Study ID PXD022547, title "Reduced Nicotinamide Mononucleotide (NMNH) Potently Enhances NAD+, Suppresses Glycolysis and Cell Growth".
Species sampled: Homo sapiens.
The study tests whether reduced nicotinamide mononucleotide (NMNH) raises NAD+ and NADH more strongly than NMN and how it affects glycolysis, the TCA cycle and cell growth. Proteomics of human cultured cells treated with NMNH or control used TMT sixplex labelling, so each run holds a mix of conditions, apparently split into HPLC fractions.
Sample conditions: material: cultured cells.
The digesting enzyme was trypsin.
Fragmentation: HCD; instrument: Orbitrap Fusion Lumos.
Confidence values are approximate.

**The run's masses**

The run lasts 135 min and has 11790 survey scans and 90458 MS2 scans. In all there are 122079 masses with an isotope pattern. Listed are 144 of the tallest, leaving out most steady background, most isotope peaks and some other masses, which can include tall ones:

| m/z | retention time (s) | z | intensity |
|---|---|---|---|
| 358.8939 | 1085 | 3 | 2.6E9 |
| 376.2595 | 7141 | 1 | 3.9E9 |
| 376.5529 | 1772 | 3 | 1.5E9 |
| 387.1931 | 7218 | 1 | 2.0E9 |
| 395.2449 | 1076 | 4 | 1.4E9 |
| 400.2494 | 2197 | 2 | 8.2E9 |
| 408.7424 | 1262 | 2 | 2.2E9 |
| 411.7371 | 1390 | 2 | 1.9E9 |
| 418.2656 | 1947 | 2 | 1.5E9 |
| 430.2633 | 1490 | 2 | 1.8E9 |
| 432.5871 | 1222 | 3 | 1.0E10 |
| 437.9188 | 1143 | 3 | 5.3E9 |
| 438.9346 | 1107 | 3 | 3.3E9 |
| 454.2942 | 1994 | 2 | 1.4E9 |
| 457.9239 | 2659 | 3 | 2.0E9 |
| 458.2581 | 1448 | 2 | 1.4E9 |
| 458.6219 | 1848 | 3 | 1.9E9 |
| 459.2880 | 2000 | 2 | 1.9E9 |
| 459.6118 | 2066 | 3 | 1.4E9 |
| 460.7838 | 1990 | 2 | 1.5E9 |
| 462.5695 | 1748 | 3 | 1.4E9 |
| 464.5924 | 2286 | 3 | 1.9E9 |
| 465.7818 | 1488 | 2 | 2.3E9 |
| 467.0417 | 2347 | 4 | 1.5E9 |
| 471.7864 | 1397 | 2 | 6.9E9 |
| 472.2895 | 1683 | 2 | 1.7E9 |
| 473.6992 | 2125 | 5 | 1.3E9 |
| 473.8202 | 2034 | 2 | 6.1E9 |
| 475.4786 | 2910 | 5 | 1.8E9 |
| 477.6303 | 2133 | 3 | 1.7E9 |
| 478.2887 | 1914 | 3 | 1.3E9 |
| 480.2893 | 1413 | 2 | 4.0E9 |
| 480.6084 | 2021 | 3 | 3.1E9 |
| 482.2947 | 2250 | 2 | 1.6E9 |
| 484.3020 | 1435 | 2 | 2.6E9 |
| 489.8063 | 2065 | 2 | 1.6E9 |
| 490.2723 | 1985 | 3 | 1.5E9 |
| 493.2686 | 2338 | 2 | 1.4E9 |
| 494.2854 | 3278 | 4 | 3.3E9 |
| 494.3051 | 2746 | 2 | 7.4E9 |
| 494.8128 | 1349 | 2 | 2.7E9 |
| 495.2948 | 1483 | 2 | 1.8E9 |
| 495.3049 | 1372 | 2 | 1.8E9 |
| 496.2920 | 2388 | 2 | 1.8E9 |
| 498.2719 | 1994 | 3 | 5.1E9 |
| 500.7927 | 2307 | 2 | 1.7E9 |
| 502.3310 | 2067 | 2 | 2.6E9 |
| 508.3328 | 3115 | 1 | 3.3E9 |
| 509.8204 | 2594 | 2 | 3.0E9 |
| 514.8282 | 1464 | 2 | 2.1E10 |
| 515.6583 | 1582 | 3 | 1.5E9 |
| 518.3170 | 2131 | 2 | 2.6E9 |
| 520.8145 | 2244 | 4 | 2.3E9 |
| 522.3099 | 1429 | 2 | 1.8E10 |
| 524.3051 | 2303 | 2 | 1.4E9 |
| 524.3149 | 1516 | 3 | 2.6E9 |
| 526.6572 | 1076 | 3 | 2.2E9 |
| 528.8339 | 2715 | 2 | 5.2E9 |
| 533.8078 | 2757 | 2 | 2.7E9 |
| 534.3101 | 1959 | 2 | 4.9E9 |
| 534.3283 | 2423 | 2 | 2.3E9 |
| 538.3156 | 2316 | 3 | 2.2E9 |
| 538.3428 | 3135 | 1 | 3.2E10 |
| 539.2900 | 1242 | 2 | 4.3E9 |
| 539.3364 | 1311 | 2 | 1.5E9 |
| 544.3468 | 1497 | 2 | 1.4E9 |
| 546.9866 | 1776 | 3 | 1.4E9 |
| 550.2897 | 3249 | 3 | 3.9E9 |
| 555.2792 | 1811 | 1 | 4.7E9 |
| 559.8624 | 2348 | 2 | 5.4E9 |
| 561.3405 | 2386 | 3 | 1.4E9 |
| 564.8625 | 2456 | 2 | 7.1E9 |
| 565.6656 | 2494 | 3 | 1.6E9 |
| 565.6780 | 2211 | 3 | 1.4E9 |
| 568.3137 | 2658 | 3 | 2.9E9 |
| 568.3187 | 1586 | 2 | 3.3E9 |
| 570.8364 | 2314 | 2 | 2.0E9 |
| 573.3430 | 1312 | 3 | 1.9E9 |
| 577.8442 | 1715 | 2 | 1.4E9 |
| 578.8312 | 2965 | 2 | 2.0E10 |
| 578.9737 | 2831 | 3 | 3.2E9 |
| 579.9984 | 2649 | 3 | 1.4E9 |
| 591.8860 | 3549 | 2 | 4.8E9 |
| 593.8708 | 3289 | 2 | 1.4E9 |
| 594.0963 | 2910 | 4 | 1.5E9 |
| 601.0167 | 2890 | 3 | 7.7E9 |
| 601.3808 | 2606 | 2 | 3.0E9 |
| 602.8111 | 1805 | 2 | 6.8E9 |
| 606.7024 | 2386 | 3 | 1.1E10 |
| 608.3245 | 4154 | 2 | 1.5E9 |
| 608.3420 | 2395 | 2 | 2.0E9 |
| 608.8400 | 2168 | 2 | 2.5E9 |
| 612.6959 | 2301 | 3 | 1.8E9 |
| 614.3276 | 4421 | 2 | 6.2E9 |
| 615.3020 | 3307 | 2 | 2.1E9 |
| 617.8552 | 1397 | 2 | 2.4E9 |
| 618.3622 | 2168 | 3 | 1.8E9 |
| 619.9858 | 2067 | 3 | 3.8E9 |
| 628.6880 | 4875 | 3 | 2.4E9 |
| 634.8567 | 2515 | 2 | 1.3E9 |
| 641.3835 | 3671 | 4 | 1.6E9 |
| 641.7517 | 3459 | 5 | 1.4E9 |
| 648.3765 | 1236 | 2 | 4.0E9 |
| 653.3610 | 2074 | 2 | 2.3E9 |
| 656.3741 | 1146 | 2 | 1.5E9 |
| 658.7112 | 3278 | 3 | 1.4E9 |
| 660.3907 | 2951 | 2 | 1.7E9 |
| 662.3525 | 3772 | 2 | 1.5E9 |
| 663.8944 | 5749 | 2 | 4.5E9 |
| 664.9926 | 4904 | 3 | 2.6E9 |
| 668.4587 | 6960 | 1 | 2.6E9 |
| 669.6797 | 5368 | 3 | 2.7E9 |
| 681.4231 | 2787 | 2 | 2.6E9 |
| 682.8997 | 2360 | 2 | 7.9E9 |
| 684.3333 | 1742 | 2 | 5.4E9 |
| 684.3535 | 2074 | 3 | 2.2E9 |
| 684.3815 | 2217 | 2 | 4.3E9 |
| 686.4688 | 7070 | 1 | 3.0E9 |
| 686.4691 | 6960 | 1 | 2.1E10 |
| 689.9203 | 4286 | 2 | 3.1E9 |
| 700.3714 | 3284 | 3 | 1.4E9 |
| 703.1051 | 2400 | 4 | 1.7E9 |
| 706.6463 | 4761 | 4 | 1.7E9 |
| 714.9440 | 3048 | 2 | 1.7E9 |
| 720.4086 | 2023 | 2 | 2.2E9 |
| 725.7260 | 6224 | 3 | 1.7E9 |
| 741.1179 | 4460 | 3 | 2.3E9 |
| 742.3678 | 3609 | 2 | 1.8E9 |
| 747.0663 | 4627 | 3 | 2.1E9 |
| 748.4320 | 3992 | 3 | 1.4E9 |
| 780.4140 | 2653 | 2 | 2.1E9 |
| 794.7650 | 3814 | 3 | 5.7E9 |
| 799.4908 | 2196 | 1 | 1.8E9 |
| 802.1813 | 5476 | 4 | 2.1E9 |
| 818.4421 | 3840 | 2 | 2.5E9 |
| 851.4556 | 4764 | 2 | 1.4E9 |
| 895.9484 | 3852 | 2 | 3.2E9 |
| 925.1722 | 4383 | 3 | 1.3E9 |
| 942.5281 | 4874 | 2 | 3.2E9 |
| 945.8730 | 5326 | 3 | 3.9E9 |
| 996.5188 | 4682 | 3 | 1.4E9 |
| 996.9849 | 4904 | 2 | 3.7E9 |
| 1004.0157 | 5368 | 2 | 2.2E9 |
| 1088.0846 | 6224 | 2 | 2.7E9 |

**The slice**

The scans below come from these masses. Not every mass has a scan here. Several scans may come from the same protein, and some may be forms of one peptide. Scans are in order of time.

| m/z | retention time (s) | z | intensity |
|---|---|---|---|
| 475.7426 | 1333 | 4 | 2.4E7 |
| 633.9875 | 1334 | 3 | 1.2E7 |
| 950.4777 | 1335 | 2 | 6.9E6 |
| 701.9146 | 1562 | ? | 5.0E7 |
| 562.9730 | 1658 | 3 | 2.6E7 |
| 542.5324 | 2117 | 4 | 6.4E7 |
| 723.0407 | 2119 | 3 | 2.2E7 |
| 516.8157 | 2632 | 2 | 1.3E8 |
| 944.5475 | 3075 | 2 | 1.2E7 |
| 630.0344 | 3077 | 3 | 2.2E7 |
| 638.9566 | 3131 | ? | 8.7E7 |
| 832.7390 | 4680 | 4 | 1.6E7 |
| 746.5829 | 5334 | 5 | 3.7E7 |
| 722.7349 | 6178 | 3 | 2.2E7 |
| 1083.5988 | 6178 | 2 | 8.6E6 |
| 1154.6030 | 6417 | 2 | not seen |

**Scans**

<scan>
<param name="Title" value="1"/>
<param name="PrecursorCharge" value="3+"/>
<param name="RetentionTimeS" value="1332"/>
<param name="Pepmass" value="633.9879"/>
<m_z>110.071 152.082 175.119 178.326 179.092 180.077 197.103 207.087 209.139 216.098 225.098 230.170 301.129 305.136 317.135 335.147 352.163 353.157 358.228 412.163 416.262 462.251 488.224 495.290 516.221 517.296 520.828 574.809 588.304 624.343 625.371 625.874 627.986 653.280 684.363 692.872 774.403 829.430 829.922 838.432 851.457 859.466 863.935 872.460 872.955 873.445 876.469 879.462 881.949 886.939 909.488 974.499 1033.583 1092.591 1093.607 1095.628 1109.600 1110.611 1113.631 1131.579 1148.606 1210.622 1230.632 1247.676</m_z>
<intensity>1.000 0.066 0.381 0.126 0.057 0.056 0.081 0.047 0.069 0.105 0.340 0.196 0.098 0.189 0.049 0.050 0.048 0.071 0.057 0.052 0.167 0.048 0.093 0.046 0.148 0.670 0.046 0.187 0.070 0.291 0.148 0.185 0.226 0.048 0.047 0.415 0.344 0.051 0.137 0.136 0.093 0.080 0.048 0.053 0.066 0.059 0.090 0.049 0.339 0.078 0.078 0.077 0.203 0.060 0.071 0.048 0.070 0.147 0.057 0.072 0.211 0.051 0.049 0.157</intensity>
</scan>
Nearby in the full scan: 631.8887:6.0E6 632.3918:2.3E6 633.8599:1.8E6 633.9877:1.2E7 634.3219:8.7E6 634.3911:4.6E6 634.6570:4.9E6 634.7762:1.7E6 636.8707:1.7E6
Matched peaks: y1+ 175.119, y7+ 1033.583, y7++ 517.296, y8+ 1148.606, y8++ 574.809, y9+ 1247.676, y9++ 624.343, y10++ 692.872, y11++ 774.403, y12++ 838.432, y13++ 881.949, y13+++ 588.304, b2+ 225.098, b3+ 353.157, b4+ 516.221, b5+ 653.280, y8-NH3+ 1131.579, y10-NH3++ 684.363, y12-H2O++ 829.430, y12-NH3++ 829.922, b2-H2O+ 207.087, b3-H2O+ 335.147, a2+ 197.103, a4+ 488.224, precursor-H2O+++ 627.986, SQ internal 216.098, YH internal 301.129, HVD internal 352.163, imm(H) 110.071, cleaved tag 230.170
Assignment: HSQYHVDGSLEK[TMT6plex]DR
Assignment confidence: confident, 99%
Alternative assignments: none close
From: Serine/threonine-protein phosphatase PGAM5, mitochondrial (PGAM5, Q96HS1)

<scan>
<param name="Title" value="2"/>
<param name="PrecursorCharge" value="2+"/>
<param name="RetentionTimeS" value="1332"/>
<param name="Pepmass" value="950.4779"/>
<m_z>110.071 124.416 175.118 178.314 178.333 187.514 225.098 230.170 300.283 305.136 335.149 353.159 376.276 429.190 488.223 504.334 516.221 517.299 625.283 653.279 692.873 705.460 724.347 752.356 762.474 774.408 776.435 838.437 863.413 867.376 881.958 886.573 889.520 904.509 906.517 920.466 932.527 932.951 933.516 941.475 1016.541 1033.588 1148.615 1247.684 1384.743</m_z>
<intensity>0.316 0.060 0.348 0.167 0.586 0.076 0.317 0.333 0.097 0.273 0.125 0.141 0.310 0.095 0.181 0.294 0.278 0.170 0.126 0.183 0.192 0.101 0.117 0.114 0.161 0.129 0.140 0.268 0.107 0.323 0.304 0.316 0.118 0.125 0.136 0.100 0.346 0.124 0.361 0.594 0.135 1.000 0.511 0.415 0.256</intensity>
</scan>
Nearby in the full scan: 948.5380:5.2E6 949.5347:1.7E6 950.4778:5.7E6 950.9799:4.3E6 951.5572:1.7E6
The same neutral mass as scan 1, at another charge and at about the same time. The peaks in common include that scan's y7+, y7++, y8+, y9+, y10++, y11++, y12++ and y13++.
Matched peaks: y1+ 175.118, y5+ 889.520, y7+ 1033.588, y7++ 517.299, y8+ 1148.615, y9+ 1247.684, y10+ 1384.743, y10++ 692.873, y11++ 774.408, y12++ 838.437, y13++ 881.958, b2+ 225.098, b3+ 353.159, b4+ 516.221, b5+ 653.279, b6+ 752.356, b7+ 867.376, b13++ 863.413, b3-H2O+ 335.149, a4+ 488.223, a5+ 625.283, precursor-H2O++ 941.475, QYH internal 429.190, imm(H) 110.071, cleaved tag 230.170
Assignment: HSQYHVDGSLEK[TMT6plex]DR
Assignment confidence: confident, 99%
Alternative assignments: none close
From: Serine/threonine-protein phosphatase PGAM5, mitochondrial (PGAM5, Q96HS1)

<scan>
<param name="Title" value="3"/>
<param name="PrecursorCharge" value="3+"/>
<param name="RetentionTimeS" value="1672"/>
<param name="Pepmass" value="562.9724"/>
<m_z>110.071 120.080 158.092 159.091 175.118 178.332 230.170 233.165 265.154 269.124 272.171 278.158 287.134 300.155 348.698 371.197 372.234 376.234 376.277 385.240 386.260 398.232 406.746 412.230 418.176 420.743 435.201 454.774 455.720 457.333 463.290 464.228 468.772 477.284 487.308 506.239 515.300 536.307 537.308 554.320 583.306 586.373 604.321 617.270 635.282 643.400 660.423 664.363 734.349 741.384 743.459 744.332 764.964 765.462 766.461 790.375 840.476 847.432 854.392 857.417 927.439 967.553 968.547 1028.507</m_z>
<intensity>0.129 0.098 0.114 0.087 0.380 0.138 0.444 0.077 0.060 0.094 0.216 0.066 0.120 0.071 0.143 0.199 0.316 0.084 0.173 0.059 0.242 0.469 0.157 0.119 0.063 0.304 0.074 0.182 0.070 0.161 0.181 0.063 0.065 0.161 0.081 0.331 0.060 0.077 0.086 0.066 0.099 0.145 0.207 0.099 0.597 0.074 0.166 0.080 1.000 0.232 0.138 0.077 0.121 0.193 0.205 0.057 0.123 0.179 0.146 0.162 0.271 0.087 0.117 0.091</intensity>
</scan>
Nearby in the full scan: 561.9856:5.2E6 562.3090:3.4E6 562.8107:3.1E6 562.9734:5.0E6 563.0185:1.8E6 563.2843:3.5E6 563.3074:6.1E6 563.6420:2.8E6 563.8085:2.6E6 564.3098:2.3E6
Matched peaks: nothing assigned
Assignment: unassigned

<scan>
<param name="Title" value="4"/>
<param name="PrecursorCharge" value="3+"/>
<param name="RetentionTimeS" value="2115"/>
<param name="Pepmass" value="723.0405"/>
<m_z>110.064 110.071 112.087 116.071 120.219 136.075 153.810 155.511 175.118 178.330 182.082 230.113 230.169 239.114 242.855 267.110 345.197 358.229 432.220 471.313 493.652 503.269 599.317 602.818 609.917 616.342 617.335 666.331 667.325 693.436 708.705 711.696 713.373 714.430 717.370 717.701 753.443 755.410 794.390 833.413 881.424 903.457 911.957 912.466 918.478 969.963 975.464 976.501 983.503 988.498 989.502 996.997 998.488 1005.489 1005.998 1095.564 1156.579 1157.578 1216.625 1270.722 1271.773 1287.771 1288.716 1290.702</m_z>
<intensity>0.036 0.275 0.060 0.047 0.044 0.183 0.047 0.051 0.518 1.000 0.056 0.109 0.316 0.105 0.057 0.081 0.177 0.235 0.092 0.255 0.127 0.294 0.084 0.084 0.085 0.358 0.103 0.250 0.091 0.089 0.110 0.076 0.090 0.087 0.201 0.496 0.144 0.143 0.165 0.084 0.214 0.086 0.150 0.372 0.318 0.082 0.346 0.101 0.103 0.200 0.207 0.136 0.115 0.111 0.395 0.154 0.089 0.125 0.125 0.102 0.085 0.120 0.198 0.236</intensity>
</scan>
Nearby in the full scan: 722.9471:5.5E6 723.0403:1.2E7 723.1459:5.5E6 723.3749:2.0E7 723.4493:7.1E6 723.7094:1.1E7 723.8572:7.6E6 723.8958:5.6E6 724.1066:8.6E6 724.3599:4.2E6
Matched peaks: y1+ 175.118, y6+ 616.342, y16++ 911.957, b1+ 345.197, b3+ 503.269, b4+ 666.331, b5+ 794.390, b6+ 881.424, b8+ 1095.564, b16++ 996.997, y6-NH3+ 599.317, y7-NH3+ 755.410, y8-NH3+ 918.478, y10-NH3+ 1156.579, y16-NH3++ 903.457, b7-H2O+ 976.501, b16-NH3++ 988.498, precursor-NH3+++ 717.370, imm(H) 110.071, imm(R-NH3) 112.087, imm(Y) 136.075, cleaved tag 230.169, precursor-NH3+++ iso1 717.701, y10-NH3+ iso1 1157.578
Assignment: [TMT6plex]-DSAYQSITHYRPVSASR
Assignment confidence: confident, 99%
Alternative assignments: none close
From: Emerin (EMD, P50402)

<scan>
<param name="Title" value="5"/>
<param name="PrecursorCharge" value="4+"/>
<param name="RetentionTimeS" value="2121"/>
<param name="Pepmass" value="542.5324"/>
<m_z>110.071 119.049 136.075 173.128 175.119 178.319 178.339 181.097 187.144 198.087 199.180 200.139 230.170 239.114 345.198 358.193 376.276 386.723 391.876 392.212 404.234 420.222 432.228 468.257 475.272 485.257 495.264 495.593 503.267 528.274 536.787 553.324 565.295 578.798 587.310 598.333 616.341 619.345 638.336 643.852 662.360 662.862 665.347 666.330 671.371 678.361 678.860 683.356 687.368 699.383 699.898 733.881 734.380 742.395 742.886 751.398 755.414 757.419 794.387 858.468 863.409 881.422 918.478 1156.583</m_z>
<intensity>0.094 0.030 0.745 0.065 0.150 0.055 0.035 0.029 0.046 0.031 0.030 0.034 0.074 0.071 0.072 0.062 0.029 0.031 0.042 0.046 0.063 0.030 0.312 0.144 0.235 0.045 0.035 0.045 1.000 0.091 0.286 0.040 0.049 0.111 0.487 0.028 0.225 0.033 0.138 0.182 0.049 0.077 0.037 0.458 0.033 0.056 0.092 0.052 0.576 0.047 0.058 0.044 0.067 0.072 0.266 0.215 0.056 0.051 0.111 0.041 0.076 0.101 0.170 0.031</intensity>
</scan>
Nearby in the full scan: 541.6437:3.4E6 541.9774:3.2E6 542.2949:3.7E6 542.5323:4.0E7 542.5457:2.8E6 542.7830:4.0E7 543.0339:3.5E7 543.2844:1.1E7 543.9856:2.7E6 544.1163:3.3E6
The same neutral mass as scan 4, in a different charge state and at about the same time. The peaks in common include scan 4's b1+, b3+, b4+, b5+, b6+, y1+ and y6+.
Matched peaks: y1+ 175.119, y4+ 420.222, y6+ 616.341, y7++ 386.723, y8++ 468.257, y9++ 536.787, y9+++ 358.193, y10++ 587.310, y10+++ 391.876, y11++ 643.852, y12++ 687.368, y13++ 751.398, b1+ 345.198, b2+ 432.228, b3+ 503.267, b4+ 666.330, b5+ 794.387, b6+ 881.422, y6-H2O+ 598.333, y7-NH3+ 755.414, y8-NH3+ 918.478, y9-NH3++ 528.274, y10-NH3+ 1156.583, y10-NH3++ 578.798, y12-H2O++ 678.361, y12-NH3++ 678.860, y13-H2O++ 742.395, y13-NH3++ 742.886, b3-H2O+ 485.257, b6-H2O+ 863.409, a2+ 404.234, a3+ 475.272, a4+ 638.336, TH internal 239.114, imm(H) 110.071, imm(Y) 136.075, cleaved tag 230.170, y10+++ iso1 392.212
Assignment: [TMT6plex]-DSAYQSITHYRPVSASR
Assignment confidence: confident, 99%
Alternative assignments: none close
From: Emerin (EMD, P50402)

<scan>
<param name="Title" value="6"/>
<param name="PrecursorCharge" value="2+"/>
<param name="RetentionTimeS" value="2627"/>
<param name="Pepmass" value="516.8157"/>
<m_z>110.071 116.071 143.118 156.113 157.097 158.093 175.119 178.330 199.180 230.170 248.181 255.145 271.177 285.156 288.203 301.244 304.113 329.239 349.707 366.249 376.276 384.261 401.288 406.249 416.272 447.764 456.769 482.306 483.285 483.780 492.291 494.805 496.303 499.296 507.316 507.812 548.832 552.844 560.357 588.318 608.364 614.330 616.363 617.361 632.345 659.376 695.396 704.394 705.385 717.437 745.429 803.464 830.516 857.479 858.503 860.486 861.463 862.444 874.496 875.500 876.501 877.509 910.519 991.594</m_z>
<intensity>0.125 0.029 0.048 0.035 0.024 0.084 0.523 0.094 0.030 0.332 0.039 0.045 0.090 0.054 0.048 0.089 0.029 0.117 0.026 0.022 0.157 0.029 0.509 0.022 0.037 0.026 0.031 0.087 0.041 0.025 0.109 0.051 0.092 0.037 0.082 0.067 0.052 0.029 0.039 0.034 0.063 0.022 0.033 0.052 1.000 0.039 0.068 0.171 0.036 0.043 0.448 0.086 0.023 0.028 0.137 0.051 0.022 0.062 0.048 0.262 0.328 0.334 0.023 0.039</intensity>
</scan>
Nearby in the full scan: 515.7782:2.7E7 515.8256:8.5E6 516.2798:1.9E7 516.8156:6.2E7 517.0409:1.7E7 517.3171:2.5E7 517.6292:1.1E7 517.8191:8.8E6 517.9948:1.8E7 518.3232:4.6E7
Matched peaks: y1+ 175.119, y2+ 288.203, y3+ 401.288, y5+ 617.361, y6+ 704.394, b1+ 329.239, b2+ 416.272, b4+ 632.345, b5+ 745.429, y1-NH3+ 158.093, y2-NH3+ 271.177, y3-NH3+ 384.261, b4-H2O+ 614.330, a1+ 301.244, a5+ 717.437, precursor-H2O++ 507.812, STD internal 304.113, cleaved tag 230.170
Assignment: [TMT6plex]-VSTDLLR
Assignment confidence: confident, 98%
Alternative assignments: none close
From: Serine/threonine-protein phosphatase PGAM5, mitochondrial (PGAM5, Q96HS1)

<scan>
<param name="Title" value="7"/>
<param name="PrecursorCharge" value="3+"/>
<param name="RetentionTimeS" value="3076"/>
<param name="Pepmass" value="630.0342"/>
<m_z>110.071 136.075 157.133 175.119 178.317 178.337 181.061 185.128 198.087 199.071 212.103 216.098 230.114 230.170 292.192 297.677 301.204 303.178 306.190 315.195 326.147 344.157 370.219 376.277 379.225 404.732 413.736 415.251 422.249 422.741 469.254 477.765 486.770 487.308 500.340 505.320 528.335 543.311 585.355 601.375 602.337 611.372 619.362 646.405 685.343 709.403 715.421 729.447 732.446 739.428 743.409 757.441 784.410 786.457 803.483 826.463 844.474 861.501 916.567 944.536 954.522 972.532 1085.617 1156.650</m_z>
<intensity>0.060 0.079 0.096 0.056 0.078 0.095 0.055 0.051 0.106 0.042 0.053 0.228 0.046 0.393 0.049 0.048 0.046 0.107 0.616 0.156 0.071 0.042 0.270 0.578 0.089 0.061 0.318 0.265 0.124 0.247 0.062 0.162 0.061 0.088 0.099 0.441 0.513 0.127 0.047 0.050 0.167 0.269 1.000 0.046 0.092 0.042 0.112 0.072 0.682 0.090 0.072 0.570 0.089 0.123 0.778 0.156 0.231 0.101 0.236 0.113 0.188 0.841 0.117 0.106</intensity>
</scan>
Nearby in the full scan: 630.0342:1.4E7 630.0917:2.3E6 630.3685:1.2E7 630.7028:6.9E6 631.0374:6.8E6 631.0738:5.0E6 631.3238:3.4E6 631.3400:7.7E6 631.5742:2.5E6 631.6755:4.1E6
Matched peaks: y1+ 376.277, y2+ 505.320, y3+ 619.362, y4+ 732.446, y5+ 803.483, y6+ 916.567, b2+ 415.251, b3+ 528.335, b5+ 757.441, b6+ 844.474, b7+ 972.532, b8+ 1085.617, b9+ 1156.650, y2-H2O+ 487.308, y3-NH3+ 602.337, y4-NH3+ 715.421, y5-NH3+ 786.457, b4-H2O+ 611.372, b5-H2O+ 739.428, b6-H2O+ 826.463, b7-H2O+ 954.522, a3+ 500.340, a5+ 729.447, a7+ 944.536, IA-CO internal 157.133, IA internal 185.128, QS-H2O internal 198.087, TQ-H2O internal 212.103, QS internal 216.098, TQ internal 230.114, QSQ-H2O internal 326.147, QSQ internal 344.157, cleaved tag 230.170
Assignment: [TMT6plex]-ANLTQSQIALNEK[TMT6plex]
Assignment confidence: confident, 99%
Alternative assignments: none close
From: Eukaryotic translation initiation factor 3 subunit F (EIF3F, O00303)

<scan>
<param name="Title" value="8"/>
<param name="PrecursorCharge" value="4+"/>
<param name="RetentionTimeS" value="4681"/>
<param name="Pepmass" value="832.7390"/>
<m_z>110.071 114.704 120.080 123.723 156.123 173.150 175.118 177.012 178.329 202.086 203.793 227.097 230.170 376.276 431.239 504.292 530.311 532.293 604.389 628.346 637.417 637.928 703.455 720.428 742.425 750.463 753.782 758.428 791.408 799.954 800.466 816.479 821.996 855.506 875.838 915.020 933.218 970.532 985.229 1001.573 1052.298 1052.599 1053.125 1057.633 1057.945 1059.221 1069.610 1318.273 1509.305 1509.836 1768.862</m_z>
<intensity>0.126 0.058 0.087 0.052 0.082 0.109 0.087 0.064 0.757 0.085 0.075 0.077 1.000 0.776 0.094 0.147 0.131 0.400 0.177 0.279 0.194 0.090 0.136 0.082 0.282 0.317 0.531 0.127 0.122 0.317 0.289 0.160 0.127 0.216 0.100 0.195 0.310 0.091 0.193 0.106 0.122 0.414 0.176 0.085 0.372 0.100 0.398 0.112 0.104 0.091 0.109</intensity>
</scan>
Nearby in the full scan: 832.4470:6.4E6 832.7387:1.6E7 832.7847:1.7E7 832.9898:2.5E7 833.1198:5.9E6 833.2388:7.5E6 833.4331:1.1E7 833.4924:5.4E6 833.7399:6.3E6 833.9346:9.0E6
Matched peaks: y1+ 376.276, y3+ 604.389, y4+ 703.455, y7++ 637.417, y9++ 750.463, y14+++ 753.782, b2+ 431.239, b3+ 532.293, b5+ 742.425, b6+ 855.506, b8+ 1069.610, b11++ 799.954, b13++ 915.020, b18+++ 875.838, b8-NH3+ 1052.599, a3+ 504.292, DGK[TMT6plex] internal 530.311, cleaved tag 230.170
Assignment: [TMT6plex]-SNTPILVDGK[TMT6plex]DVMPEVNK[TMT6plex]VLDK[TMT6plex]
Assignment confidence: confident, 99%
Alternative assignments: none close
From: Glucose-6-phosphate isomerase (GPI, P06744)

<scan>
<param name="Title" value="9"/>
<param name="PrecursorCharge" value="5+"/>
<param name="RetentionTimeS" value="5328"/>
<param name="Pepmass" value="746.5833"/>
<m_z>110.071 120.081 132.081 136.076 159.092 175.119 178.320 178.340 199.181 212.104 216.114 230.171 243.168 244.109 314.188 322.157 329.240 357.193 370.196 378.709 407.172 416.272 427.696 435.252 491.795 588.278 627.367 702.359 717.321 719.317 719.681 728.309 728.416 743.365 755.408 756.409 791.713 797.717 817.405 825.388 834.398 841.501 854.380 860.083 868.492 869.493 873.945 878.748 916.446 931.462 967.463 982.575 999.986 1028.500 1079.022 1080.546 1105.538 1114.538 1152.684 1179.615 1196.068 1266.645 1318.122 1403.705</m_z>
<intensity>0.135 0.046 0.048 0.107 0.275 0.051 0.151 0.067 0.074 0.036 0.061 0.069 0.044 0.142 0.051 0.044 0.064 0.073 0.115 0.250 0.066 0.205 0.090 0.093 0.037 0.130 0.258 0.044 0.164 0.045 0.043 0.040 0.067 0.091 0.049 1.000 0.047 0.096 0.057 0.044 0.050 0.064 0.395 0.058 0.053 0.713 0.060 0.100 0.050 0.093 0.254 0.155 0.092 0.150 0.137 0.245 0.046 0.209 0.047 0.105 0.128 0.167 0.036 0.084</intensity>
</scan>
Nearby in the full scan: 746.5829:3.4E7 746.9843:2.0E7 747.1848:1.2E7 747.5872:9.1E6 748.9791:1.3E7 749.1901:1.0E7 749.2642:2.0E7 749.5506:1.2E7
Matched peaks: y1+ 175.119, y4+ 588.278, y5+ 717.321, y6+ 854.380, y6++ 427.696, y7+ 967.463, y8+ 1080.546, y9+ 1179.615, y10+ 1266.645, y11+ 1403.705, y11++ 702.359, y13++ 817.405, y14++ 873.945, y15++ 931.462, y16++ 999.986, y17++ 1028.500, y18++ 1079.022, y18+++ 719.681, y19++ 1114.538, y19+++ 743.365, y20++ 1196.068, y20+++ 797.717, y22+++ 878.748, y23+++ 916.446, b1+ 329.240, b2+ 416.272, b4+ 627.367, b5+ 756.409, b6+ 869.493, b7+ 982.575, b9+ 1152.684, y19-H2O++ 1105.538, a5+ 728.416, a6+ 841.501, PN internal 212.104, GW-CO internal 216.114, GW internal 244.109, LGW internal 357.193, GWY internal 407.172, imm(H) 110.071, imm(Y) 136.076, imm(W) 159.092, cleaved tag 230.171
Assignment: [TMT6plex]-VSPNELILGWYATGHDITEHSVLIHEYYSR
Assignment confidence: confident, 99%
Alternative assignments: none close
From: Eukaryotic translation initiation factor 3 subunit F (EIF3F, O00303)

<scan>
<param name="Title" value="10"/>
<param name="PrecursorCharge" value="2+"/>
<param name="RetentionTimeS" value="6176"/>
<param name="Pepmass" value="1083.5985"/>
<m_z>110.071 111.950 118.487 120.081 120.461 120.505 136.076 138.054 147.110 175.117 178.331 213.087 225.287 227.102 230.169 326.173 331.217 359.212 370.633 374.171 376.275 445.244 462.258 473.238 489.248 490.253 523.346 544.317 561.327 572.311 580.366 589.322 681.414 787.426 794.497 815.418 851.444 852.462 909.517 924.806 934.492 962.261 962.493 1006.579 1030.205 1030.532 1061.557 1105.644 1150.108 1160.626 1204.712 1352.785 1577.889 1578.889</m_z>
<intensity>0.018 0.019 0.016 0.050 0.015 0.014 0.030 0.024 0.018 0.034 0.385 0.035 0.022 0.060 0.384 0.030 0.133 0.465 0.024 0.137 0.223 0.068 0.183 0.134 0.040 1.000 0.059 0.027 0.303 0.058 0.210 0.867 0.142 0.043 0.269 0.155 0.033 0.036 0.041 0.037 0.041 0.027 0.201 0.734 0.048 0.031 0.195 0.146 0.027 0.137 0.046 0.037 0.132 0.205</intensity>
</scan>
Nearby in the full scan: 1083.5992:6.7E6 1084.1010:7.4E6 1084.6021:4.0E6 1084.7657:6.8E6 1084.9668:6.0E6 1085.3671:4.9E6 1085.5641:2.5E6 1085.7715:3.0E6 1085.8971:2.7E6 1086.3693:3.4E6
Matched peaks: y1+ 376.275, y2+ 523.346, y3+ 580.366, y4+ 681.414, y5+ 794.497, y6+ 909.517, y7+ 1006.579, y8+ 1105.644, y9+ 1204.712, y12+ 1577.889, b1+ 359.212, b2+ 490.253, b3+ 589.322, b5+ 815.418, b6+ 962.493, b7+ 1061.557, b8+ 1160.626, y8-H2O++ 544.317, a1+ 331.217, a2+ 462.258, a3+ 561.327, a5+ 787.426, a6+ 934.492, PD internal 213.087, PE internal 227.102, VPE internal 326.173, PEF internal 374.171, VPEF internal 473.238, PEFVV internal 572.311, imm(F) 120.081, cleaved tag 230.169, y12+ iso1 1578.889
Assignment: [TMT6plex]-EMVPEFVVPDLTGFK[TMT6plex]
Assignment confidence: confident, 99%
Alternative assignments: none close
From: Large ribosomal subunit protein mL41 (MRPL41, Q8IXM3)

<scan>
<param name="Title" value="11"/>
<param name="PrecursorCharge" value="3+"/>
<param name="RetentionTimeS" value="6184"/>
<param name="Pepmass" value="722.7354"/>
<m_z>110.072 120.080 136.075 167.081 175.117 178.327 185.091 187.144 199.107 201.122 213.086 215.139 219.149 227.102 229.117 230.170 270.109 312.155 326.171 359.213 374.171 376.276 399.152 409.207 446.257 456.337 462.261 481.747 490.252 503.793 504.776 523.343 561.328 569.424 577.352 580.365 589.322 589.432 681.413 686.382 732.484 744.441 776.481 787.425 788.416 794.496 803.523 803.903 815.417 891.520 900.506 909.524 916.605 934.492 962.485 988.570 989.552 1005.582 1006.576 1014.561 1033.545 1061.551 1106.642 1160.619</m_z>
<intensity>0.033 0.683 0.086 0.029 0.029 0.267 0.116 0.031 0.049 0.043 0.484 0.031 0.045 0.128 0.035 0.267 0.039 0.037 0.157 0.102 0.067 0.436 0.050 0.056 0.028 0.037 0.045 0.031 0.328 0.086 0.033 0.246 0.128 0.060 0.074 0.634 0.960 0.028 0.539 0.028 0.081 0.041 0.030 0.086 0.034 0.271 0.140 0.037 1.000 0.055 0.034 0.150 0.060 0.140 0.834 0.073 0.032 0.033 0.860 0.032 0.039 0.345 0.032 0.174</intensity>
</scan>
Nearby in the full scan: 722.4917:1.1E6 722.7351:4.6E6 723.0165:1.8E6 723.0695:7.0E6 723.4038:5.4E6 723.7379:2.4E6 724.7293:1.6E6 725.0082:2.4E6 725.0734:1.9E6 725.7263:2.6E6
The same neutral mass as scan 10, at another charge and at about the same time. Shared peaks include that scan's b8+, y1+, y2+, y3+, y4+, y5+, y6+ and y7+.
Matched peaks: y1+ 376.276, y2+ 523.343, y3+ 580.365, y4+ 681.413, y5+ 794.496, y6+ 909.524, y7+ 1006.576, y7++ 503.793, b1+ 359.213, b2+ 490.252, b3+ 589.322, b5+ 815.417, b6+ 962.485, b7+ 1061.551, b8+ 1160.619, y5-H2O+ 776.481, y6-H2O+ 891.520, y6-H2O++ 446.257, y7-H2O+ 988.570, y7-NH3+ 989.552, a2+ 462.261, a3+ 561.328, a5+ 787.425, a6+ 934.492, PD-CO internal 185.091, LT-CO internal 187.144, PE-CO internal 199.107, DL-CO internal 201.122, PD internal 213.086, LT internal 215.139, PE internal 227.102, DL internal 229.117, VPD internal 312.155, VPE internal 326.171, PEF internal 374.171, imm(F) 120.080, cleaved tag 230.170
Assignment: [TMT6plex]-EMVPEFVVPDLTGFK[TMT6plex]
Assignment confidence: confident, 99%
Alternative assignments: none close
From: Large ribosomal subunit protein mL41 (MRPL41, Q8IXM3)

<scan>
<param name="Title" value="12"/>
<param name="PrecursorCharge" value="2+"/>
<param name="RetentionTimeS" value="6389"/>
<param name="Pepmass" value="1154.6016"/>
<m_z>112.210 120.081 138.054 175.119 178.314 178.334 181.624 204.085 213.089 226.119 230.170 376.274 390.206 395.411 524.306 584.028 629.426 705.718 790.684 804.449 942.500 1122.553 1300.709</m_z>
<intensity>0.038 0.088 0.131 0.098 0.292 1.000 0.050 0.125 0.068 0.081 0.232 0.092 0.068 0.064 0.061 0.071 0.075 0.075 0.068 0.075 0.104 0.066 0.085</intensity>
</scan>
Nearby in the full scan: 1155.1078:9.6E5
Matched peaks: nothing assigned
Assignment: no confident match

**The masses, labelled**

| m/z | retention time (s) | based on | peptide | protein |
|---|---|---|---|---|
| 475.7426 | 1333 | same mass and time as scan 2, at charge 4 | HSQYHVDGSLEK[TMT6plex]DR | PGAM5 |
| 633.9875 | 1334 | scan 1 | HSQYHVDGSLEK[TMT6plex]DR | PGAM5 |
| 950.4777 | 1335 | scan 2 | HSQYHVDGSLEK[TMT6plex]DR | PGAM5 |
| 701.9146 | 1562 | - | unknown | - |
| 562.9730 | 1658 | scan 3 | unknown | - |
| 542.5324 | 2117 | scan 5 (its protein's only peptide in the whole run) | [TMT6plex]-DSAYQSITHYRPVSASR | EMD (rests on one peptide) |
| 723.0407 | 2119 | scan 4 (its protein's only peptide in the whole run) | [TMT6plex]-DSAYQSITHYRPVSASR | EMD (rests on one peptide) |
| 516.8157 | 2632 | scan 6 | [TMT6plex]-VSTDLLR | PGAM5 |
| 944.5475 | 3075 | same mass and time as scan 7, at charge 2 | [TMT6plex]-ANLTQSQIALNEK[TMT6plex] | EIF3F |
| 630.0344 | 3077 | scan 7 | [TMT6plex]-ANLTQSQIALNEK[TMT6plex] | EIF3F |
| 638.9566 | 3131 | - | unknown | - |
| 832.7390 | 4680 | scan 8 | [TMT6plex]-SNTPILVDGK[TMT6plex]DVMPEVNK[TMT6plex]VLDK[TMT6plex] | GPI |
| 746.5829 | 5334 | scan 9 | [TMT6plex]-VSPNELILGWYATGHDITEHSVLIHEYYSR | EIF3F |
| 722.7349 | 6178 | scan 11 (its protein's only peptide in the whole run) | [TMT6plex]-EMVPEFVVPDLTGFK[TMT6plex] | MRPL41 (rests on one peptide) |
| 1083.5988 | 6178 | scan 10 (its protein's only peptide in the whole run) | [TMT6plex]-EMVPEFVVPDLTGFK[TMT6plex] | MRPL41 (rests on one peptide) |
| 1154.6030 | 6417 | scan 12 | unknown | - |

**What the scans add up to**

- Scans 1, 2 and 6: 2 peptides of Serine/threonine-protein phosphatase PGAM5, mitochondrial (PGAM5, Q96HS1). These scans cover residues 105-118 and 170-176 of its 289 residues.
- Scans 7 and 9: 2 peptides of Eukaryotic translation initiation factor 3 subunit F (EIF3F, O00303). These scans cover residues 163-192 and 341-353 of its 357 residues.